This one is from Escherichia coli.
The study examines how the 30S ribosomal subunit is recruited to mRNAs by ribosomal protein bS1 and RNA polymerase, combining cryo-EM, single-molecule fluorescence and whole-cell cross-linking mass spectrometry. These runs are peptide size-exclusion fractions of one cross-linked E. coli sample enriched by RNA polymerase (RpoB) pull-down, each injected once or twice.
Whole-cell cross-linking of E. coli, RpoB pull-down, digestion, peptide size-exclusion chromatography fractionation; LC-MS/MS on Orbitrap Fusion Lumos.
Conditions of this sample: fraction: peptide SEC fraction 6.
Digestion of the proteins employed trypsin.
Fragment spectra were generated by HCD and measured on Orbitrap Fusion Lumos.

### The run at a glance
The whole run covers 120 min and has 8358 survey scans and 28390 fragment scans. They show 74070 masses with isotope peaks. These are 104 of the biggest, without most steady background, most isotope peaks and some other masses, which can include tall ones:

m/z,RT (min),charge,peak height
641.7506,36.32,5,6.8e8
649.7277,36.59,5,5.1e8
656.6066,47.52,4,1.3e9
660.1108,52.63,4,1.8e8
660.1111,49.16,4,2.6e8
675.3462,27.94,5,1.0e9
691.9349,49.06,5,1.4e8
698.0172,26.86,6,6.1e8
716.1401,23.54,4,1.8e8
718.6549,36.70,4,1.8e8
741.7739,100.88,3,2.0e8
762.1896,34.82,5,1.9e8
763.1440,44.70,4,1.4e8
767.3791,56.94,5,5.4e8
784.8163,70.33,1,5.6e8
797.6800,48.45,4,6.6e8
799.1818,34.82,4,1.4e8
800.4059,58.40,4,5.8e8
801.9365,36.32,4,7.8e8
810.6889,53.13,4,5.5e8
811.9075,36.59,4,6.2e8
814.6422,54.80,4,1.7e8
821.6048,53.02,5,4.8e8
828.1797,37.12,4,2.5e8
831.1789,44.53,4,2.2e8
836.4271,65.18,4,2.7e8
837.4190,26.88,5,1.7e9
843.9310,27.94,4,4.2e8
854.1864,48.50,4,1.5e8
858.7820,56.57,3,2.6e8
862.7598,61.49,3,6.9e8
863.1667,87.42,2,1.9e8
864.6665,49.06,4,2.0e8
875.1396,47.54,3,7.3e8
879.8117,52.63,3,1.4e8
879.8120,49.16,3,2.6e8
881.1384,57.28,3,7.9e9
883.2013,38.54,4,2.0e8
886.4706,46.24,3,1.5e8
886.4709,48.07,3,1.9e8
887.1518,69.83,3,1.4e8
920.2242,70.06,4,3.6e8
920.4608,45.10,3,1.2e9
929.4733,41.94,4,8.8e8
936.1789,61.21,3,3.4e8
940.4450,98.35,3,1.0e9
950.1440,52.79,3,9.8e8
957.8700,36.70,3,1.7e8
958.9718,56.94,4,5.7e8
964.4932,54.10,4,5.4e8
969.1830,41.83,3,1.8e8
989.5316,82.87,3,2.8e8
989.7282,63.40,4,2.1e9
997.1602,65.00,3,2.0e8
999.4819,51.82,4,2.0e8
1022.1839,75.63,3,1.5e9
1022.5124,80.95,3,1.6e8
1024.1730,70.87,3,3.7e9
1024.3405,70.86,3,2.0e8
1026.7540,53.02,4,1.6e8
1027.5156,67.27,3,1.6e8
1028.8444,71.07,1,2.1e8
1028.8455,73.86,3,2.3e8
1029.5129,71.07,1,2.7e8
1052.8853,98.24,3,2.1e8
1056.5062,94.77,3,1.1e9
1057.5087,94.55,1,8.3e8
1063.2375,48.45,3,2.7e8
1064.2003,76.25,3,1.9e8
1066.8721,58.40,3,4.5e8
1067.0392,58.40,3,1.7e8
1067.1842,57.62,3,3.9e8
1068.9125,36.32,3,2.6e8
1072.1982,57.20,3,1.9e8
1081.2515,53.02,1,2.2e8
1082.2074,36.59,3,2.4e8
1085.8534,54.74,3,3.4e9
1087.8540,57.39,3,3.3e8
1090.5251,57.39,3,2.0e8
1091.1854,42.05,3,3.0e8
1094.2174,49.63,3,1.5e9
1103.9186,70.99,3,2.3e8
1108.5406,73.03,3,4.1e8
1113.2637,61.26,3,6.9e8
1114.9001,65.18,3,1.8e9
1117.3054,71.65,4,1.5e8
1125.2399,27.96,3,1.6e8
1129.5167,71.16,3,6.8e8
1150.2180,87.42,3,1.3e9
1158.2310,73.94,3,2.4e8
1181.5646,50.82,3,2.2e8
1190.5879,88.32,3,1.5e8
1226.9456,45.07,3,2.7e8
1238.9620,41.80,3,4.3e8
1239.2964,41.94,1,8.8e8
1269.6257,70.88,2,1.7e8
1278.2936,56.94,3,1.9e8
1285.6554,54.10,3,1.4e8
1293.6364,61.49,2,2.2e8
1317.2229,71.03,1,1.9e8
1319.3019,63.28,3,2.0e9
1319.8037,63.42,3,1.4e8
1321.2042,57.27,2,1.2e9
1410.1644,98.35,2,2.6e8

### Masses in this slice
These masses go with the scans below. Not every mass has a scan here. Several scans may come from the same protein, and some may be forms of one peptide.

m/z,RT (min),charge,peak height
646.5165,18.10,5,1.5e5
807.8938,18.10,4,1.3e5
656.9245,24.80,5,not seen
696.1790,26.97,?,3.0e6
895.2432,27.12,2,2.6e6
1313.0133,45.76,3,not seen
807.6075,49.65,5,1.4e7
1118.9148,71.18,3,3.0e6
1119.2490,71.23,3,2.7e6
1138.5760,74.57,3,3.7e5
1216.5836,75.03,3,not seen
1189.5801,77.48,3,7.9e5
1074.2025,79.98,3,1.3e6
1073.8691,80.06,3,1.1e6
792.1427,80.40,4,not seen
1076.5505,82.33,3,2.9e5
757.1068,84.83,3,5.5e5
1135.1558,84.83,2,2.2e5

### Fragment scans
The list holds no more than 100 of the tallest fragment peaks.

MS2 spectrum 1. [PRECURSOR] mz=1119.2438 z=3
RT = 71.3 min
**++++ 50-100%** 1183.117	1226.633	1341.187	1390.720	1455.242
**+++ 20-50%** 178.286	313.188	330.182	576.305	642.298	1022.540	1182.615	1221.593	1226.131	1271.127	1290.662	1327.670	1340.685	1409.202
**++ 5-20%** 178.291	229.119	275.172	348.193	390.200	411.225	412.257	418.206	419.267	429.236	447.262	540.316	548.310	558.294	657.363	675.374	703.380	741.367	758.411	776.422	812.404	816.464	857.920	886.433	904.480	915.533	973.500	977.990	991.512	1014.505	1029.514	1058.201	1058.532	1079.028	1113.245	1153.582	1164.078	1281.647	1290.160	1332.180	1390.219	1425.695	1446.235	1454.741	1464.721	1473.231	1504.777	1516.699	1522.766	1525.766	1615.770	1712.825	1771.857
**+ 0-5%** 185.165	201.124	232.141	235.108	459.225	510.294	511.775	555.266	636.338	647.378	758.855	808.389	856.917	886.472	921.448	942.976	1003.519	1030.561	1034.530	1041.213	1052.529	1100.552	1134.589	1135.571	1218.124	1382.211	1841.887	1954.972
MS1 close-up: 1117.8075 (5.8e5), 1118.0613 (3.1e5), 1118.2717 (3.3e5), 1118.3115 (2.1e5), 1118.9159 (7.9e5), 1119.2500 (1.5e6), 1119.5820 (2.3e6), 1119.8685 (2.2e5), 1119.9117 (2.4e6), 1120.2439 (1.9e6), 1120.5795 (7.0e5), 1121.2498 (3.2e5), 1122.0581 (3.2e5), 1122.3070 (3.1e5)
Interpreted peaks: 232.141 is y2 +GR, 418.206 is y4 +GE, 555.266 is y5 +H, 642.298 is y6 +S, 741.367 is y7 +V, 812.404 is y8 +A, 1022.540 is y10 +PI, 511.775 is y10++, 1153.582 is y11 +M, 1281.647 is y12 +Q, 1425.695 is y14 +GS, 1712.825 is y17 +GMV, 856.917 is y17++, 1841.887 is y18 +Q(+0.98), 921.448 is y18++, 1954.972 is y19 +L, 977.990 is y19++, 1034.530 is y20++ +L, 1134.589 is y22++ +SL, 1183.117 is y23++ +P, 1226.633 is y24++ +S, 1290.662 is y25++ +Q, 1341.187 is y26++ +T, 1390.720 is y27++ +V, 1455.242 is y28++ +E, 1504.777 is y29++ +V, 1003.519 is y29+++, 1041.213 is y30+++ +L, 235.108 is b2 +FS, 348.193 is b3 +L, 447.262 is b4 +V, 576.305 is b5 +E, 675.374 is b6 +V, 776.422 is b7 +T, 904.480 is b8 +Q, 991.512 is b9 +S, 1135.571 is y11-H2O, 1332.180 is y26-H2O++, 1382.211 is y27-NH3++, 1446.235 is y28-H2O++, 330.182 is b3-H2O, 558.294 is b5-H2O, 657.363 is b6-H2O, 758.411 is b7-H2O, 886.472 is b8-H2O, 973.500 is b9-H2O, 419.267 is a4, 548.310 is a5, 647.378 is a6, 1113.245 is precursor-H2O+++, 201.124 is int(SL), 229.119 is int(VE), 429.236 is int(SLVE)
Leading candidate: FSLVEVTQSPSLLLQ(+0.98)GMVGSQMPIAVSHGEGR
Reliability: confident, 99%
Protein: Phosphoribosylformylglycinamidine synthase (purL, Q8XA46)

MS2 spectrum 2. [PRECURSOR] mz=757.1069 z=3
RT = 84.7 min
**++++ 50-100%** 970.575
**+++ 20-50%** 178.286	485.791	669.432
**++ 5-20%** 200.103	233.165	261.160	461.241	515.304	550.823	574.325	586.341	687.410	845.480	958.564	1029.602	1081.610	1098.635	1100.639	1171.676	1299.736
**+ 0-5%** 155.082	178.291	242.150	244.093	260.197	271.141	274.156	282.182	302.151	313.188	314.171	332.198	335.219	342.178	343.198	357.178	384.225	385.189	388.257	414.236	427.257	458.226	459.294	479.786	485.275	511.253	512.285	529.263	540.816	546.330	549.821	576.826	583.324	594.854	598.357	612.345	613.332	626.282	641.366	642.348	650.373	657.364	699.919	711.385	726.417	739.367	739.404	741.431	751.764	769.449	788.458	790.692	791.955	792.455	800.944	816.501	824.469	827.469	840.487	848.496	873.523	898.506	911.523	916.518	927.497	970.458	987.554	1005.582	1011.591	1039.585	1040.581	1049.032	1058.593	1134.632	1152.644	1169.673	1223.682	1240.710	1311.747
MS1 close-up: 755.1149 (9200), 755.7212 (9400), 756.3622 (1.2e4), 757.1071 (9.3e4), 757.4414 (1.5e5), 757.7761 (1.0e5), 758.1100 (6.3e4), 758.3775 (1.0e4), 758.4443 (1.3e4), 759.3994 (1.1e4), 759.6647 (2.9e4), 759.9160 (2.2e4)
Interpreted peaks: 260.197 is y2 +LK, 388.257 is y3 +Q, 459.294 is y4 +A, 669.432 is y6 +PL, 335.219 is y6++, 816.501 is y7 +F, 873.523 is y8 +G, 970.575 is y9 +P, 485.791 is y9++, 1098.635 is y10 +Q, 549.821 is y10++, 1169.673 is y11 +A, 1240.710 is y12 +A, 1311.747 is y13 +A, 741.431 is y15++ +GL, 791.955 is y16++ +T, 848.496 is y17++ +L, 261.160 is b2 +IF, 332.198 is b3 +A, 461.241 is b4 +E, 574.325 is b5 +L, 687.410 is b6 +L, 788.458 is b7 +T, 845.480 is b8 +G, 958.564 is b9 +L, 1029.602 is b10 +A, 1100.639 is b11 +A, 1171.676 is b12 +A, 1299.736 is b13 +Q, 1081.610 is y10-NH3, 1152.644 is y11-NH3, 576.826 is y11-NH3++, 1223.682 is y12-NH3, 612.345 is y12-NH3++, 827.469 is b8-H2O, 1011.591 is b10-H2O, 233.165 is a2, 546.330 is a5, 155.082 is int(PG), 200.103 is int(AQ), 242.150 is int(QL), 271.141 is int(AAQ), 282.182 is int(PLA), 302.151 is int(PGF), 313.188 is int(LAQ), 314.171 is int(AEL), 342.178 is int(AAAQ), 343.198 is int(TGLA), 427.257 is int(AELL), 512.285 is int(PGFPL), 583.324 is int(PGFPLA), 792.455 is y16++ isotope
Leading candidate: IFAELLTGLAAAQPGFPLAQLK
Reliability: confident, 99%
Protein: Bifunctional aspartokinase/homoserine dehydrogenase 1 (thrA, P00561)

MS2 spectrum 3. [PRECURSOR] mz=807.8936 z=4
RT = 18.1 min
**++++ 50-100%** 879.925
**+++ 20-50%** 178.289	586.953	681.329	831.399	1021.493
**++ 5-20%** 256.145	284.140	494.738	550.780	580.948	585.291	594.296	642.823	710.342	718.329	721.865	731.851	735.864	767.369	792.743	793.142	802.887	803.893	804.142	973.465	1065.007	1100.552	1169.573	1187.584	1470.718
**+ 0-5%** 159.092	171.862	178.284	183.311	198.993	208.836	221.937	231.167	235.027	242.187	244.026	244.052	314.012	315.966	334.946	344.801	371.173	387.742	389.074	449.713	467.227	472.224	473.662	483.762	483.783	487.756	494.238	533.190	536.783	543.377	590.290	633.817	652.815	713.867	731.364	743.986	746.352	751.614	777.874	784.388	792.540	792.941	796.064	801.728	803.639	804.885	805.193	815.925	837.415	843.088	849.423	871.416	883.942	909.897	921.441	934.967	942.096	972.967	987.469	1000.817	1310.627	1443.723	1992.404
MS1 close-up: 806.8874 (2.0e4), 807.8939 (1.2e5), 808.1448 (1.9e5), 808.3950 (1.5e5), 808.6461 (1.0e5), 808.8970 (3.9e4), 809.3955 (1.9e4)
Interpreted peaks: 590.290 is y6, 487.756 is y9++ +IRD, 652.815 is y13++, 681.329 is y14++ +G, 731.851 is y15++ +T, 767.369 is y16++ +A, 802.887 is y17++ +A, 831.399 is y18++ +G, 879.925 is y19++ +P, 586.953 is y19+++, 972.967 is y20++ +W, 1021.493 is y21++ +P, 1065.007 is y22++ +S, 710.342 is y22+++, 921.441 is y28+++, 1000.817 is y30+++ +TH, 467.227 is b4, 718.329 is b6 +NH, 987.469 is b9 +PTA, 494.238 is b9++, 1100.552 is b10 +I, 550.780 is b10++, 1187.584 is b11 +S, 594.296 is b11++, 642.823 is b12++ +P, 1470.718 is b13 +W, 735.864 is b13++, 784.388 is b14++ +P, 883.942 is b17++ +GAA, 871.416 is y19-NH3++, 449.713 is b8-H2O++, 1169.573 is b11-H2O, 585.291 is b11-H2O++, 633.817 is b12-H2O++, 803.893 is b15-H2O++, 803.639 is precursor-NH3++++, 256.145 is int(PW-CO), 284.140 is int(PW), 371.173 is int(SPW), 159.092 is immonium W, 973.465 is y20++ isotope
Leading candidate: VETHNHPTAISPWPGAATGSGGEIRDEGATGR
Reliability: confident, 99%
Protein: Phosphoribosylformylglycinamidine synthase (purL, Q8XA46)

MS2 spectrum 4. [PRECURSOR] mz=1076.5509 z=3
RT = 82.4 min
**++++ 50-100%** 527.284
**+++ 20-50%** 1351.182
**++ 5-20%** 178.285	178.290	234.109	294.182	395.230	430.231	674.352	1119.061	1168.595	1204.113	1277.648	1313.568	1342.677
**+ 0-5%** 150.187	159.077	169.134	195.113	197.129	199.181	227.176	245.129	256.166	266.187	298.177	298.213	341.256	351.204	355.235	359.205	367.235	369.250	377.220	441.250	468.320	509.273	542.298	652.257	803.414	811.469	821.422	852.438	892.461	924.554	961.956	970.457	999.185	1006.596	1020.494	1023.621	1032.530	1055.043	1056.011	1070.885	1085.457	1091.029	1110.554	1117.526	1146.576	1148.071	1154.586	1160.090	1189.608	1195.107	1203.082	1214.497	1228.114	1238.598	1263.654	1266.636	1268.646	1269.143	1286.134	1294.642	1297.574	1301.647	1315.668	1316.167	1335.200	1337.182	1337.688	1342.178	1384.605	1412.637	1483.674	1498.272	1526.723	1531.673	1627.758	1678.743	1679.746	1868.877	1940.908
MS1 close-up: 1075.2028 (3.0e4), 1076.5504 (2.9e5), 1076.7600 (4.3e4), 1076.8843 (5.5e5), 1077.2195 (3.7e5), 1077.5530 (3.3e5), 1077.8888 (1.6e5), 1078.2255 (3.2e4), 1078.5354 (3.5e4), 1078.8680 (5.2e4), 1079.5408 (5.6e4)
Interpreted peaks: 234.109 is y3 +TGG, 430.231 is y5 +PV, 527.284 is y6 +P, 674.352 is y7 +F, 821.422 is y8 +F, 892.461 is y9 +A, 227.176 is b2 +LL, 298.213 is b3 +A, 369.250 is b4 +A, 468.320 is b5 +V, 811.469 is b8 +NQT, 924.554 is b9 +L, 1023.621 is b10 +V, 1119.061 is b21++, 1168.595 is b22++ +V, 1204.113 is b23++ +A, 1277.648 is b24++ +F, 1351.182 is b25++ +F, 509.273 is y6-H2O, 803.414 is y8-H2O, 1006.596 is b10-NH3, 1110.554 is b21-NH3++, 1160.090 is b22-NH3++, 1195.107 is b23-H2O++, 1268.646 is b24-H2O++, 1269.143 is b24-NH3++, 1342.178 is b25-H2O++, 1342.677 is b25-NH3++, 199.181 is a2, 341.256 is a4, 159.077 is int(TG), 169.134 is int(PV-CO), 195.113 is int(PP), 197.129 is int(PV), 245.129 is int(FP), 256.166 is int(LAA), 294.182 is int(PPV), 298.177 is int(PVT), 355.235 is int(LAAV), 395.230 is int(PPVT), 441.250 is int(FPPV)
Leading candidate: LLAAVNQTLVSFDHPLTDGDEVAFFPPVTGG
Reliability: fairly confident, 90%
Protein: Molybdopterin synthase sulfur carrier subunit (moaD, P30748)

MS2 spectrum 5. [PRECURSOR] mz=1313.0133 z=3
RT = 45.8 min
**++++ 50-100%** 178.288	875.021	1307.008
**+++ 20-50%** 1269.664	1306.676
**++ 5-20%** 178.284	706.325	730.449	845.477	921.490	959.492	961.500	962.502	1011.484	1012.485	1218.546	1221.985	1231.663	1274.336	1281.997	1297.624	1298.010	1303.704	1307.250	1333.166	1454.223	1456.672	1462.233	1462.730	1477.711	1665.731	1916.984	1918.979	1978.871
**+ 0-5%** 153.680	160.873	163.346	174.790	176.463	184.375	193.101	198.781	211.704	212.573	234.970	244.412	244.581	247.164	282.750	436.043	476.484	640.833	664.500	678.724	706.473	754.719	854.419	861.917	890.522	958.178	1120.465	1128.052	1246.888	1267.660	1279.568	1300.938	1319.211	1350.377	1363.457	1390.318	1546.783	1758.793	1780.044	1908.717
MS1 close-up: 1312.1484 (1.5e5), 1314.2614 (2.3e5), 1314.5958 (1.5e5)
Interpreted peaks: none made
Leading candidate: unidentified

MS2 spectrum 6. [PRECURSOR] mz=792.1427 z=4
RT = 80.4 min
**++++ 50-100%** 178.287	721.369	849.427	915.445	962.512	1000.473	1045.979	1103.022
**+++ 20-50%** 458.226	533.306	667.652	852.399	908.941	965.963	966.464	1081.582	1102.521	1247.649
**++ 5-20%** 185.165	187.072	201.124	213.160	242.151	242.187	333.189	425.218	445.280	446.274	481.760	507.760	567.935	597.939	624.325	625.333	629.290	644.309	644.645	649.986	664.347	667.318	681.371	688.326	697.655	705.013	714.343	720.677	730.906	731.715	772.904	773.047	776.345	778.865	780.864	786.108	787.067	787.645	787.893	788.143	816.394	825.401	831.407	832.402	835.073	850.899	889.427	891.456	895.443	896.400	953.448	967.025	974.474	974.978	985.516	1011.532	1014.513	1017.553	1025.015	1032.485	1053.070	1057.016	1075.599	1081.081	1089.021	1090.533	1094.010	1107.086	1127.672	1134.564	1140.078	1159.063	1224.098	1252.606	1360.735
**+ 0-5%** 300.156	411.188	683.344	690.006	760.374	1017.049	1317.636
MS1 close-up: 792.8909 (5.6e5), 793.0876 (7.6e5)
Interpreted peaks: 333.189 is y3 +SAR, 446.274 is y4 +I, 533.306 is y5 +S, 664.347 is y6 +M, 721.369 is y7 +G, 849.427 is y8 +Q, 425.218 is y8++, 962.512 is y9 +I, 481.760 is y9++, 1075.599 is y10 +I, 187.072 is b2 +GE, 300.156 is b3 +I, 714.343 is b13++, 778.865 is b14++ +E, 852.399 is b15++ +F, 908.941 is b16++ +L, 965.963 is b17++ +N, 644.309 is b17+++, 1045.979 is b18++ +C(+57.02), 697.655 is b18+++, 1102.521 is b19++ +I, 1159.063 is b20++ +I, 773.047 is b20+++, 832.402 is y8-NH3, 1094.010 is b19-NH3++, 787.645 is precursor-H2O++++, 201.124 is int(VT), 242.151 is int(IQ), 644.645 is b17+++ isotope, 787.893 is precursor-H2O++++ isotope, 788.143 is precursor-H2O++++ 2nd isotope, 966.464 is b17++ isotope, 1103.022 is b19++ isotope
Leading candidate: GEIPPHC(+57.02)DVTHLAEFLNC(+57.02)IIQGMSISAR
Reliability: confident, 99%
Protein: HTH-type transcriptional repressor ComR (comR, P75952)

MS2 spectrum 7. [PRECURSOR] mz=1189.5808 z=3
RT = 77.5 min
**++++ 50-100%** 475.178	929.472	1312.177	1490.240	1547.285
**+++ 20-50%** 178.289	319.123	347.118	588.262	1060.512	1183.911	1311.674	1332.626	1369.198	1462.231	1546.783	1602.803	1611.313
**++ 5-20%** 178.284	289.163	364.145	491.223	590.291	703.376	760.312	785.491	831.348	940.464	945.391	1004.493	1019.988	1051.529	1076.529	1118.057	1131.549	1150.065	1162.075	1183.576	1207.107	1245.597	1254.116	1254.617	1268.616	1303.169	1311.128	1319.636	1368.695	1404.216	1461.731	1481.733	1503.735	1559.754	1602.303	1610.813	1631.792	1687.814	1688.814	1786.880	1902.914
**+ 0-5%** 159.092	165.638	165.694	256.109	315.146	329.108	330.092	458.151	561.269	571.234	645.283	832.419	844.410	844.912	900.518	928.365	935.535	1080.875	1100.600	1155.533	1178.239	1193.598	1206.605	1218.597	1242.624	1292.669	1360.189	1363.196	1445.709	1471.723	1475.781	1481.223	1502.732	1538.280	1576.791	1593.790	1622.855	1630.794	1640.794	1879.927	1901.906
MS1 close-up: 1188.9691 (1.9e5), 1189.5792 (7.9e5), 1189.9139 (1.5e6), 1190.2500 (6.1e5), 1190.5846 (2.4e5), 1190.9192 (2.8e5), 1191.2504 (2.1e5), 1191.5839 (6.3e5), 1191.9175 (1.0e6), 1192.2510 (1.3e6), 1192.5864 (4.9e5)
Interpreted peaks: 289.163 is y3 +GGR, 491.223 is y5 +SD, 590.291 is y6 +V, 703.376 is y7 +L, 832.419 is y8 +E, 929.472 is y9 +P, 1060.512 is y10 +M, 1131.549 is y11 +A, 1245.597 is y12 +N, 1332.626 is y13 +S, 1445.709 is y14 +L, 1502.732 is y15 +G, 1559.754 is y16 +G, 1630.794 is y17 +A, 1687.814 is y18 +G, 844.410 is y18++, 1786.880 is y19 +V, 1901.906 is y20 +D, 1019.988 is y21++ +H, 1076.529 is y22++ +I, 1150.065 is y23++ +F, 1206.605 is y24++ +L, 1311.674 is y26++ +PI, 1368.695 is y27++ +N, 1404.216 is y28++ +A, 1461.731 is y29++ +D, 1490.240 is y30++ +G, 1546.783 is y31++ +L, 1610.813 is y32++ +Q, 347.118 is b2 +C(+57.02)W, 475.178 is b3 +Q, 588.262 is b4 +L, 645.283 is b5 +G, 760.312 is b6 +D, 831.348 is b7 +A, 945.391 is b8 +N, 1155.533 is b10 +PI, 1268.616 is b11 +L, 1879.927 is b16, 940.464 is b16++, 1004.493 is b18++ +GA, 1118.057 is b21++ +GGL, 1218.597 is b23++ +SN, 1254.116 is b24++ +A, 1319.636 is b25++ +M, 1303.169 is y26-NH3++, 1360.189 is y27-NH3++, 1481.223 is y30-H2O++, 1481.733 is y30-NH3++, 1538.280 is y31-NH3++, 1602.303 is y32-NH3++, 329.108 is b2-H2O, 458.151 is b3-NH3, 571.234 is b4-NH3, 928.365 is b8-NH3, 1311.128 is b25-NH3++, 319.123 is a2, 1183.576 is precursor-H2O+++, 1183.911 is precursor-NH3+++, 315.146 is int(WQ), 159.092 is immonium W, 844.912 is y18++ isotope, 1207.107 is y24++ isotope, 1254.617 is b24++ isotope, 1312.177 is y26++ isotope, 1369.198 is y27++ isotope, 1462.231 is y29++ isotope, 1503.735 is y15 isotope, 1547.285 is y31++ isotope, 1602.803 is y32-NH3++ isotope, 1611.313 is y32++ isotope, 1631.792 is y17 isotope, 1688.814 is y18 isotope, 1902.914 is y20 isotope
Leading candidate: C(+57.02)WQLGDANPILFIHDVGAGGLSNAMPELVSDGGR
Reliability: confident, 99%
Protein: Phosphoribosylformylglycinamidine synthase (purL, Q8XA46)

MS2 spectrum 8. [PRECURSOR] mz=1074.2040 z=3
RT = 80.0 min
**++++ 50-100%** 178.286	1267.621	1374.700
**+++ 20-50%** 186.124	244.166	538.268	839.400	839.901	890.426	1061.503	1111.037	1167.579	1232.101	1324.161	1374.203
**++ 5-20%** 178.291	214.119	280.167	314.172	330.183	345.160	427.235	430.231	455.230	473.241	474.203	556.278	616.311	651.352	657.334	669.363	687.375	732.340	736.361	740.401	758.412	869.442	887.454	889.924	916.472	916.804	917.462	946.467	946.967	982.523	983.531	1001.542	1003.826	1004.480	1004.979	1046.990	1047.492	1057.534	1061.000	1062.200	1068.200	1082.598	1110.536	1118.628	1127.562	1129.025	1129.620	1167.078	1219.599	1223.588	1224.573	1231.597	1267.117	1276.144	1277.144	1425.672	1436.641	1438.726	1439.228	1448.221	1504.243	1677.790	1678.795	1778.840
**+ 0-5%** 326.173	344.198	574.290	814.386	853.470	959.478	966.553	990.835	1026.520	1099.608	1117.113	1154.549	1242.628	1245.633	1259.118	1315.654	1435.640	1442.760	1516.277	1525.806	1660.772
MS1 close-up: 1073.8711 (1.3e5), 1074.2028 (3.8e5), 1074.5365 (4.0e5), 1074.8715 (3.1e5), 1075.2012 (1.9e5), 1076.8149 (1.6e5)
Interpreted peaks: 244.166 is y2 +PK, 430.231 is y4 +GE, 616.311 is y5 +W, 1224.573 is y10, 1677.790 is y14, 839.400 is y14++, 1778.840 is y15 +T, 889.924 is y15++, 946.467 is y16++ +I, 1061.503 is y18++ +N(+0.98)D, 1111.037 is y19++ +V, 1167.579 is y20++ +L, 1232.101 is y21++ +E, 1267.621 is y22++ +A, 1324.161 is y23++ +L, 1448.221 is y25++ +FT, 326.173 is b3 +EPV, 473.241 is b4 +F, 574.290 is b5 +T, 687.375 is b6 +L, 758.412 is b7 +A, 887.454 is b8 +E, 1099.608 is b10 +LV, 1442.760 is b13 +N(+0.98)DI, 1245.633 is b22++, 1660.772 is y14-NH3, 1223.588 is y21-NH3++, 1315.654 is y23-NH3++, 455.230 is b4-H2O, 556.278 is b5-H2O, 669.363 is b6-H2O, 740.401 is b7-H2O, 869.442 is b8-H2O, 982.523 is b9-H2O, 1068.200 is precursor-H2O+++, 314.172 is int(LAE), 344.198 is int(PVF), 839.901 is y14++ isotope, 946.967 is y16++ isotope, 983.531 is b9-H2O isotope, 1678.795 is y14 isotope
Leading candidate: EPVFTLAELVN(+0.98)DITPENLHENIDWGEPK
Reliability: tentative, 60%
Alternative assignments: EPVFTLAELVNDITPENLHENIDWGEPK via the M+1 peak [doubtful, 15%]
A deamidated peptide is hard to tell from a heavier isotope of the unmodified one.
Protein: Antitoxin MazE (mazE, P0AE73), if the peptide is right

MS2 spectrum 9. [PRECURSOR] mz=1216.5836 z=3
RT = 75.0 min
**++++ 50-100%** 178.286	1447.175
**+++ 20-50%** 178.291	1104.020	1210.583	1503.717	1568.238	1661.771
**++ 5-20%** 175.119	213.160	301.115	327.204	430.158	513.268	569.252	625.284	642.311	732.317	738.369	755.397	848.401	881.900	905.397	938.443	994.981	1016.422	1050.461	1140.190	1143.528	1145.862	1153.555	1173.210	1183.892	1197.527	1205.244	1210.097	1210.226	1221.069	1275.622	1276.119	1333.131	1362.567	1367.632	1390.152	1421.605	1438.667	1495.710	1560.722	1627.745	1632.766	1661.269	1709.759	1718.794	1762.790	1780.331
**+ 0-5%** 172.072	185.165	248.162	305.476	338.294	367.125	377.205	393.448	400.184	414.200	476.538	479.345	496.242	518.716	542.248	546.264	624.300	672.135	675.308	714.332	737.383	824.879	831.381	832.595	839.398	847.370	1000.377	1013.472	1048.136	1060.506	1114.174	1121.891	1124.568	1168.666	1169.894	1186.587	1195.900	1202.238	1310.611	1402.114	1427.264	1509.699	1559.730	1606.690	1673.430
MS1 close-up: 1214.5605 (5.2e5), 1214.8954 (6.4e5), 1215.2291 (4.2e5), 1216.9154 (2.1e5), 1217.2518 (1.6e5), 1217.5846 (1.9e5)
Interpreted peaks: 248.162 is y2 +TK, 377.205 is y3 +E, 848.401 is y7, 1050.461 is y9 +SD, 1197.527 is y10 +F, 1310.611 is y11 +I, 1367.632 is y12 +G, 824.879 is y15++ +SGH, 1762.790 is y16 +N, 881.900 is y16++, 938.443 is y17++ +L, 994.981 is y18++ +L, 1060.506 is y19++ +M, 1104.020 is y20++ +S, 1153.555 is y21++ +V, 1210.097 is y22++ +L, 1275.622 is y23++ +M, 1333.131 is y24++ +D, 1390.152 is y25++ +N, 1447.175 is y26++ +N, 1503.717 is y27++ +I, 1568.238 is y28++ +E, 1632.766 is y29++ +E, 1661.269 is y30++ +G, 1145.862 is y31+++ +N, 213.160 is b2 +VL, 327.204 is b3 +N, 513.268 is b5 +GE, 642.311 is b6 +E, 755.397 is b7 +I, 831.381 is y7-NH3, 1438.667 is y26-NH3++, 1559.730 is y28-NH3++, 496.242 is b5-NH3, 624.300 is b6-H2O, 625.284 is b6-NH3, 737.383 is b7-H2O, 738.369 is b7-NH3, 1627.745 is b30-NH3++, 185.165 is a2, 1210.583 is precursor-H2O+++, 172.072 is int(NG), 301.115 is int(NGE), 414.200 is int(LNGE), 430.158 is int(NGEE), 1276.119 is y23++ isotope, 1661.771 is y30++ isotope
Leading candidate: VLNGEEINNDMLVSMLLNSGHGIFSDNDELETK
Reliability: confident, 99%
Protein: Voltage-gated potassium channel Kch (kch, P31069)
Likely interfering peptide: AALNADC(+57.02)DGQAGLQELAGNATM(+15.99)LFYMTEEGQEGR/3 at m/z 1216.54, with 175.119 is y1, 546.264 is y5, 675.308 is y6, 905.397 is y8, 1606.690 is y13

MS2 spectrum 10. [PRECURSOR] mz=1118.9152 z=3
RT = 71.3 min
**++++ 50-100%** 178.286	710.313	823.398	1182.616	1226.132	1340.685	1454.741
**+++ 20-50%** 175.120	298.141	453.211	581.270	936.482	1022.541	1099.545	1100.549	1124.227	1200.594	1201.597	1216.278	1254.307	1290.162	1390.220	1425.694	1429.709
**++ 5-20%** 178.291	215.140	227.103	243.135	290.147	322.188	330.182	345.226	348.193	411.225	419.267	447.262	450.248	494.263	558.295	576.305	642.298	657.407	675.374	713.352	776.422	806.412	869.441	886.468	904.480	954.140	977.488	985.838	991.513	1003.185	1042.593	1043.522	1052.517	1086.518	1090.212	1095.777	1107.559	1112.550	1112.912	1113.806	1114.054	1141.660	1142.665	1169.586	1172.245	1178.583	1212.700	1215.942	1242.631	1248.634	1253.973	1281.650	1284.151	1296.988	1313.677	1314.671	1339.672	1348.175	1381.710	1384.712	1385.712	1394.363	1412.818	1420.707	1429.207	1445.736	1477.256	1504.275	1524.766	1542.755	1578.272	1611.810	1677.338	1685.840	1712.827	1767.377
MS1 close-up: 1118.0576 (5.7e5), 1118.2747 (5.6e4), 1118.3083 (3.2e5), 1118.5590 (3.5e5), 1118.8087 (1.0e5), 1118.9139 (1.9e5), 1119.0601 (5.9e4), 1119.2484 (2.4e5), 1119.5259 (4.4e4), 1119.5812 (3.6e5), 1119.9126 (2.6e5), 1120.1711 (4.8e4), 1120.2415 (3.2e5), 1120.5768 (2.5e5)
Against scan 1, the neutral mass is about 0.99 Da lighter. Shared peaks include that scan's b7, b8, b9, y6, y10, y12, y14 and y17. Shifted by that mass, divided by the ion's charge: that scan's y19++ to 977.488, y23++ to 1182.616, y24++ to 1226.132, y25++ to 1290.162, y26++ to 1340.685.
Interpreted peaks: 175.120 is y1 +R, 642.298 is y6, 1022.541 is y10, 1281.650 is y12 +QM, 1425.694 is y14 +GS, 713.352 is y14++, 1524.766 is y15 +V, 1712.827 is y17 +GM, 977.488 is y19++ +LQ, 1182.616 is y23++, 1226.132 is y24++ +S, 1290.162 is y25++ +Q, 1340.685 is y26++ +T, 1390.220 is y27++ +V, 1454.741 is y28++ +E, 1504.275 is y29++ +V, 1003.185 is y29+++, 348.193 is b3 +FSL, 447.262 is b4 +V, 576.305 is b5 +E, 675.374 is b6 +V, 776.422 is b7 +T, 904.480 is b8 +Q, 991.513 is b9 +S, 1381.710 is y27-NH3++, 1445.736 is y28-H2O++, 330.182 is b3-H2O, 558.295 is b5-H2O, 886.468 is b8-H2O, 419.267 is a4, 1112.912 is precursor-H2O+++
Leading candidate: FSLVEVTQSPSLLLQGMVGSQMPIAVSHGEGR
Reliability: fairly confident, 90%
Protein: Phosphoribosylformylglycinamidine synthase (purL, Q8XA46)

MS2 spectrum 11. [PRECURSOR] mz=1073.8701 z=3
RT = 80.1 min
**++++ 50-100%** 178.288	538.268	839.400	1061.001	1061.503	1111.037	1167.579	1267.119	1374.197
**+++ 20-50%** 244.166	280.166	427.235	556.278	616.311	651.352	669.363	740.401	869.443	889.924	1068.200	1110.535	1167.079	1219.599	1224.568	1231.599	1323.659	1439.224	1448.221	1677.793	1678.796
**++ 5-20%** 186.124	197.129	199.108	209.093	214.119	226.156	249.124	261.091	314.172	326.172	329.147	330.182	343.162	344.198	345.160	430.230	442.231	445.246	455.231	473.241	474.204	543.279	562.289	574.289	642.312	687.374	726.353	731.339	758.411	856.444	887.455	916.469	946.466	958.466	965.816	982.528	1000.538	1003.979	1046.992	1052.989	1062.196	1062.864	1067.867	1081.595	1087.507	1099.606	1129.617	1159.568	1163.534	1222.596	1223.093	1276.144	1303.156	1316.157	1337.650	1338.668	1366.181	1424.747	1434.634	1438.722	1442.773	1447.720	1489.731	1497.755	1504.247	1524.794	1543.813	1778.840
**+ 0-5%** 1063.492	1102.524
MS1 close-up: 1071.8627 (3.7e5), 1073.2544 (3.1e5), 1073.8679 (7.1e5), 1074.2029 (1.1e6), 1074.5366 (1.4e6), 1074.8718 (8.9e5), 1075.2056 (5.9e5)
Interpreted peaks: 244.166 is y2 +PK, 430.230 is y4 +GE, 616.311 is y5 +W, 731.339 is y6 +D, 958.466 is y8 +NI, 1087.507 is y9 +E, 1224.568 is y10 +H, 1337.650 is y11 +L, 726.353 is y12++ +N, 1677.793 is y14 +PE, 839.400 is y14++, 1778.840 is y15 +T, 889.924 is y15++, 946.466 is y16++ +I, 1003.979 is y17++ +D, 1061.001 is y18++ +N, 1110.535 is y19++ +V, 1167.079 is y20++ +L, 1231.599 is y21++ +E, 1267.119 is y22++ +A, 1323.659 is y23++ +L, 1447.720 is y25++ +FT, 326.172 is b3 +EPV, 473.241 is b4 +F, 574.289 is b5 +T, 687.374 is b6 +L, 758.411 is b7 +A, 887.455 is b8 +E, 1000.538 is b9 +L, 1099.606 is b10 +V, 226.156 is y2-H2O, 1222.596 is y21-H2O++, 1223.093 is y21-NH3++, 1438.722 is y25-H2O++, 209.093 is b2-H2O, 455.231 is b4-H2O, 556.278 is b5-H2O, 669.363 is b6-H2O, 740.401 is b7-H2O, 869.443 is b8-H2O, 982.528 is b9-H2O, 1081.595 is b10-H2O, 1424.747 is b13-NH3, 1524.794 is b14-H2O, 199.108 is a2, 445.246 is a4, 1067.867 is precursor-H2O+++, 1068.200 is precursor-NH3+++, 186.124 is int(VN-CO), 197.129 is int(PV), 214.119 is int(VN), 249.124 is int(FT), 314.172 is int(LAE), 329.147 is int(VND), 343.162 is int(NDI), 344.198 is int(PVF), 442.231 is int(LVND), 1061.503 is y18++ isotope, 1111.037 is y19++ isotope, 1167.579 is y20++ isotope, 1439.224 is y25-H2O++ isotope, 1448.221 is y25++ isotope, 1678.796 is y14 isotope
Leading candidate: EPVFTLAELVNDITPENLHENIDWGEPK
Reliability: confident, 99%
Protein: Antitoxin MazE (mazE, P0AE73)

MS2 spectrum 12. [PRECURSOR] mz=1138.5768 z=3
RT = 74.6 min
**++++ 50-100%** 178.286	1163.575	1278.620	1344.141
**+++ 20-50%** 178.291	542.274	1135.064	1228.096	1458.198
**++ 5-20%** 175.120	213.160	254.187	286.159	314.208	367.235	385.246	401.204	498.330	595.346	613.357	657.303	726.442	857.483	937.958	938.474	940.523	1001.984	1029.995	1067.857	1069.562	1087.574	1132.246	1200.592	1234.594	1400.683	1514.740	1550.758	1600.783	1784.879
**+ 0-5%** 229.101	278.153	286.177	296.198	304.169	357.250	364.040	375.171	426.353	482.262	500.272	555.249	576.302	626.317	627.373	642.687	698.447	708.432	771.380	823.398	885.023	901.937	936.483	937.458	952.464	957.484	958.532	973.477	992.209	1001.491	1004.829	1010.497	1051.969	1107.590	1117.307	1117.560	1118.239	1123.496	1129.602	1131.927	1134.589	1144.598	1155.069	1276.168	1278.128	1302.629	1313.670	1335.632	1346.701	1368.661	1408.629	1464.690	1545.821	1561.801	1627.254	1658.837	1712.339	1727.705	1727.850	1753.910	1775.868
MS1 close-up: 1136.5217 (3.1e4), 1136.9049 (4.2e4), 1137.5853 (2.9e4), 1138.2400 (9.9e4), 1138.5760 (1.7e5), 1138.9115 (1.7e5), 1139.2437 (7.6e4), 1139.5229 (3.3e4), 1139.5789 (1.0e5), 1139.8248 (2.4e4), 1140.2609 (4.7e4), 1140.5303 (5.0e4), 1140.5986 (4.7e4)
Interpreted peaks: 175.120 is y1 +R, 542.274 is y4 +GYF, 657.303 is y5 +N(+0.98), 938.474 is y8 +PAL, 576.302 is y10++ +GR, 771.380 is y13++ +NEF, 901.937 is y15++ +FN, 937.458 is y16++ +A, 1001.491 is y18++ +GA, 1029.995 is y19++ +G, 1135.064 is y21++ +PL, 1163.575 is y22++ +G, 1228.096 is y23++ +E, 1278.620 is y24++ +T, 1344.141 is y25++ +M, 1400.683 is y26++ +I, 1458.198 is y27++ +D, 1514.740 is y28++ +L, 1600.783 is y30++ +TA, 213.160 is b2 +IV, 314.208 is b3 +T, 385.246 is b4 +A, 498.330 is b5 +L, 613.357 is b6 +D, 726.442 is b7 +I, 857.483 is b8 +M, 958.532 is b9 +T, 1087.574 is b10 +E, 1144.598 is b11 +G, 1155.069 is y22-NH3++, 1335.632 is y25-NH3++, 296.198 is b3-H2O, 367.235 is b4-H2O, 595.346 is b6-H2O, 708.432 is b7-H2O, 940.523 is b9-H2O, 1069.562 is b10-H2O, 1278.128 is b25-NH3++, 357.250 is a4, 698.447 is a7, 1132.246 is precursor-H2O+++, 286.177 is int(TAL), 401.204 is int(TALD), 937.958 is y16++ isotope, 1001.984 is y18++ isotope
Leading candidate: IVTALDIMTEGPLGGAAFNNEFGRPALN(+0.98)GYFR via the M+1 peak
Reliability: fairly confident, 90%
Protein: Phosphoribosylformylglycinamidine synthase (purL, Q8XA46)

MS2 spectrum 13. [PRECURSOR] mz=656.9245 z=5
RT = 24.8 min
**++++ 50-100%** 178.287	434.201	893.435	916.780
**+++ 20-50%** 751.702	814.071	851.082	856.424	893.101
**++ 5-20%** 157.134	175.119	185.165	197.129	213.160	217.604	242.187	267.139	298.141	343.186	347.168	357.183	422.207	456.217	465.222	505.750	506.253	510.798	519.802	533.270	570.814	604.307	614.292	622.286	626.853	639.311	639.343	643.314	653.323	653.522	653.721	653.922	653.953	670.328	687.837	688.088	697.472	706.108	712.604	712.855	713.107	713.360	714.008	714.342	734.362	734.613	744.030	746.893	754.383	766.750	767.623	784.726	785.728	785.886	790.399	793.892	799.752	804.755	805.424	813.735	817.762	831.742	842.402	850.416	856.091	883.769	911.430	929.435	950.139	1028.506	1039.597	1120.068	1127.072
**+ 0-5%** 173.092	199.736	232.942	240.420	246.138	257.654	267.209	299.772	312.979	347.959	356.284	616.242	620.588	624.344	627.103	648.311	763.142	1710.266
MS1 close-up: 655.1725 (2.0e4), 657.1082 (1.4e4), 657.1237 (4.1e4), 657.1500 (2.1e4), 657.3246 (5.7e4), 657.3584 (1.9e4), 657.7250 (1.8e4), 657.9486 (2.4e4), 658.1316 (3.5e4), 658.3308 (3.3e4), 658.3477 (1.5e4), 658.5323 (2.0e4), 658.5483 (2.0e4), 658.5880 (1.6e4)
Interpreted peaks: 175.119 is y1 +R, 347.168 is y3 +GD, 434.201 is y4 +S, 217.604 is y4++, 533.270 is y5 +V, 267.139 is y5++, 604.307 is y6 +A, 714.008 is y20+++, 751.702 is y21+++ +L, 784.726 is y22+++ +V, 813.735 is y23+++ +S, 614.292 is b6, 713.360 is b7 +V, 357.183 is b7++, 842.402 is b8 +E, 929.435 is b9 +S, 465.222 is b9++, 1028.506 is b10 +V, 744.030 is b21+++, 850.416 is b24+++ +YVG, 893.101 is b25+++ +Q, 916.780 is b26+++ +A, 911.430 is b9-H2O, 456.217 is b9-H2O++, 505.750 is b10-H2O++, 653.323 is precursor-H2O^5, 653.522 is precursor-NH3^5, 185.165 is int(VL-CO), 213.160 is int(VL), 506.253 is b10-H2O++ isotope, 653.721 is precursor-NH3^5 isotope, 653.922 is precursor-NH3^5 2nd isotope, 714.342 is y20+++ isotope, 893.435 is b25+++ isotope
Leading candidate: AADREAVESVLAQHGLADC(+57.02)VHYVGQAVSGDR
Reliability: fairly confident, 90%
Protein: Phosphoribosylformylglycinamidine synthase (purL, Q8XA46)

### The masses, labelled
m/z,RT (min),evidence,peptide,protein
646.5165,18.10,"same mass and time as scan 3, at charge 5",VETHNHPTAISPWPGAATGSGGEIRDEGATGR,purL
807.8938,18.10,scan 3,VETHNHPTAISPWPGAATGSGGEIRDEGATGR,purL
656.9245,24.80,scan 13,AADREAVESVLAQHGLADC(+57.02)VHYVGQAVSGDR,purL
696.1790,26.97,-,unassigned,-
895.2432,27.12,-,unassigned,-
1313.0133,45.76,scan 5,unassigned,-
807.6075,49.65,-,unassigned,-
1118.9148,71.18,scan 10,FSLVEVTQSPSLLLQGMVGSQMPIAVSHGEGR,purL
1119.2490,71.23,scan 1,FSLVEVTQSPSLLLQ(+0.98)GMVGSQMPIAVSHGEGR,purL
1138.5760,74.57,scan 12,IVTALDIMTEGPLGGAAFNNEFGRPALN(+0.98)GYFR via the M+1 peak,purL
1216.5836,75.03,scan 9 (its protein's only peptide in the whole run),VLNGEEINNDMLVSMLLNSGHGIFSDNDELETK,kch (rests on one peptide)
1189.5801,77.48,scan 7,C(+57.02)WQLGDANPILFIHDVGAGGLSNAMPELVSDGGR,purL
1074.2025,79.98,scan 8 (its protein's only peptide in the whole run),EPVFTLAELVN(+0.98)DITPENLHENIDWGEPK (uncertain),"mazE, if the peptide is right (rests on one peptide)"
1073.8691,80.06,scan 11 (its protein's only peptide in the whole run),EPVFTLAELVNDITPENLHENIDWGEPK,mazE (rests on one peptide)
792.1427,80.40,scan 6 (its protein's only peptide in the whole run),GEIPPHC(+57.02)DVTHLAEFLNC(+57.02)IIQGMSISAR,comR (rests on one peptide)
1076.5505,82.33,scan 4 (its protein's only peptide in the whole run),LLAAVNQTLVSFDHPLTDGDEVAFFPPVTGG,moaD (rests on one peptide)
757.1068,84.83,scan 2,IFAELLTGLAAAQPGFPLAQLK,thrA
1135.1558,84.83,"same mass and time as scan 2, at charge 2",IFAELLTGLAAAQPGFPLAQLK,thrA

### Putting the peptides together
- Scans 1, 3, 7, 10, 12 and 13: 5 peptides of Phosphoribosylformylglycinamidine synthase (purL, Q8XA46). These scans cover residues 293-324, 359-390, 488-521, 933-963 and 1169-1200 of its 1295 residues.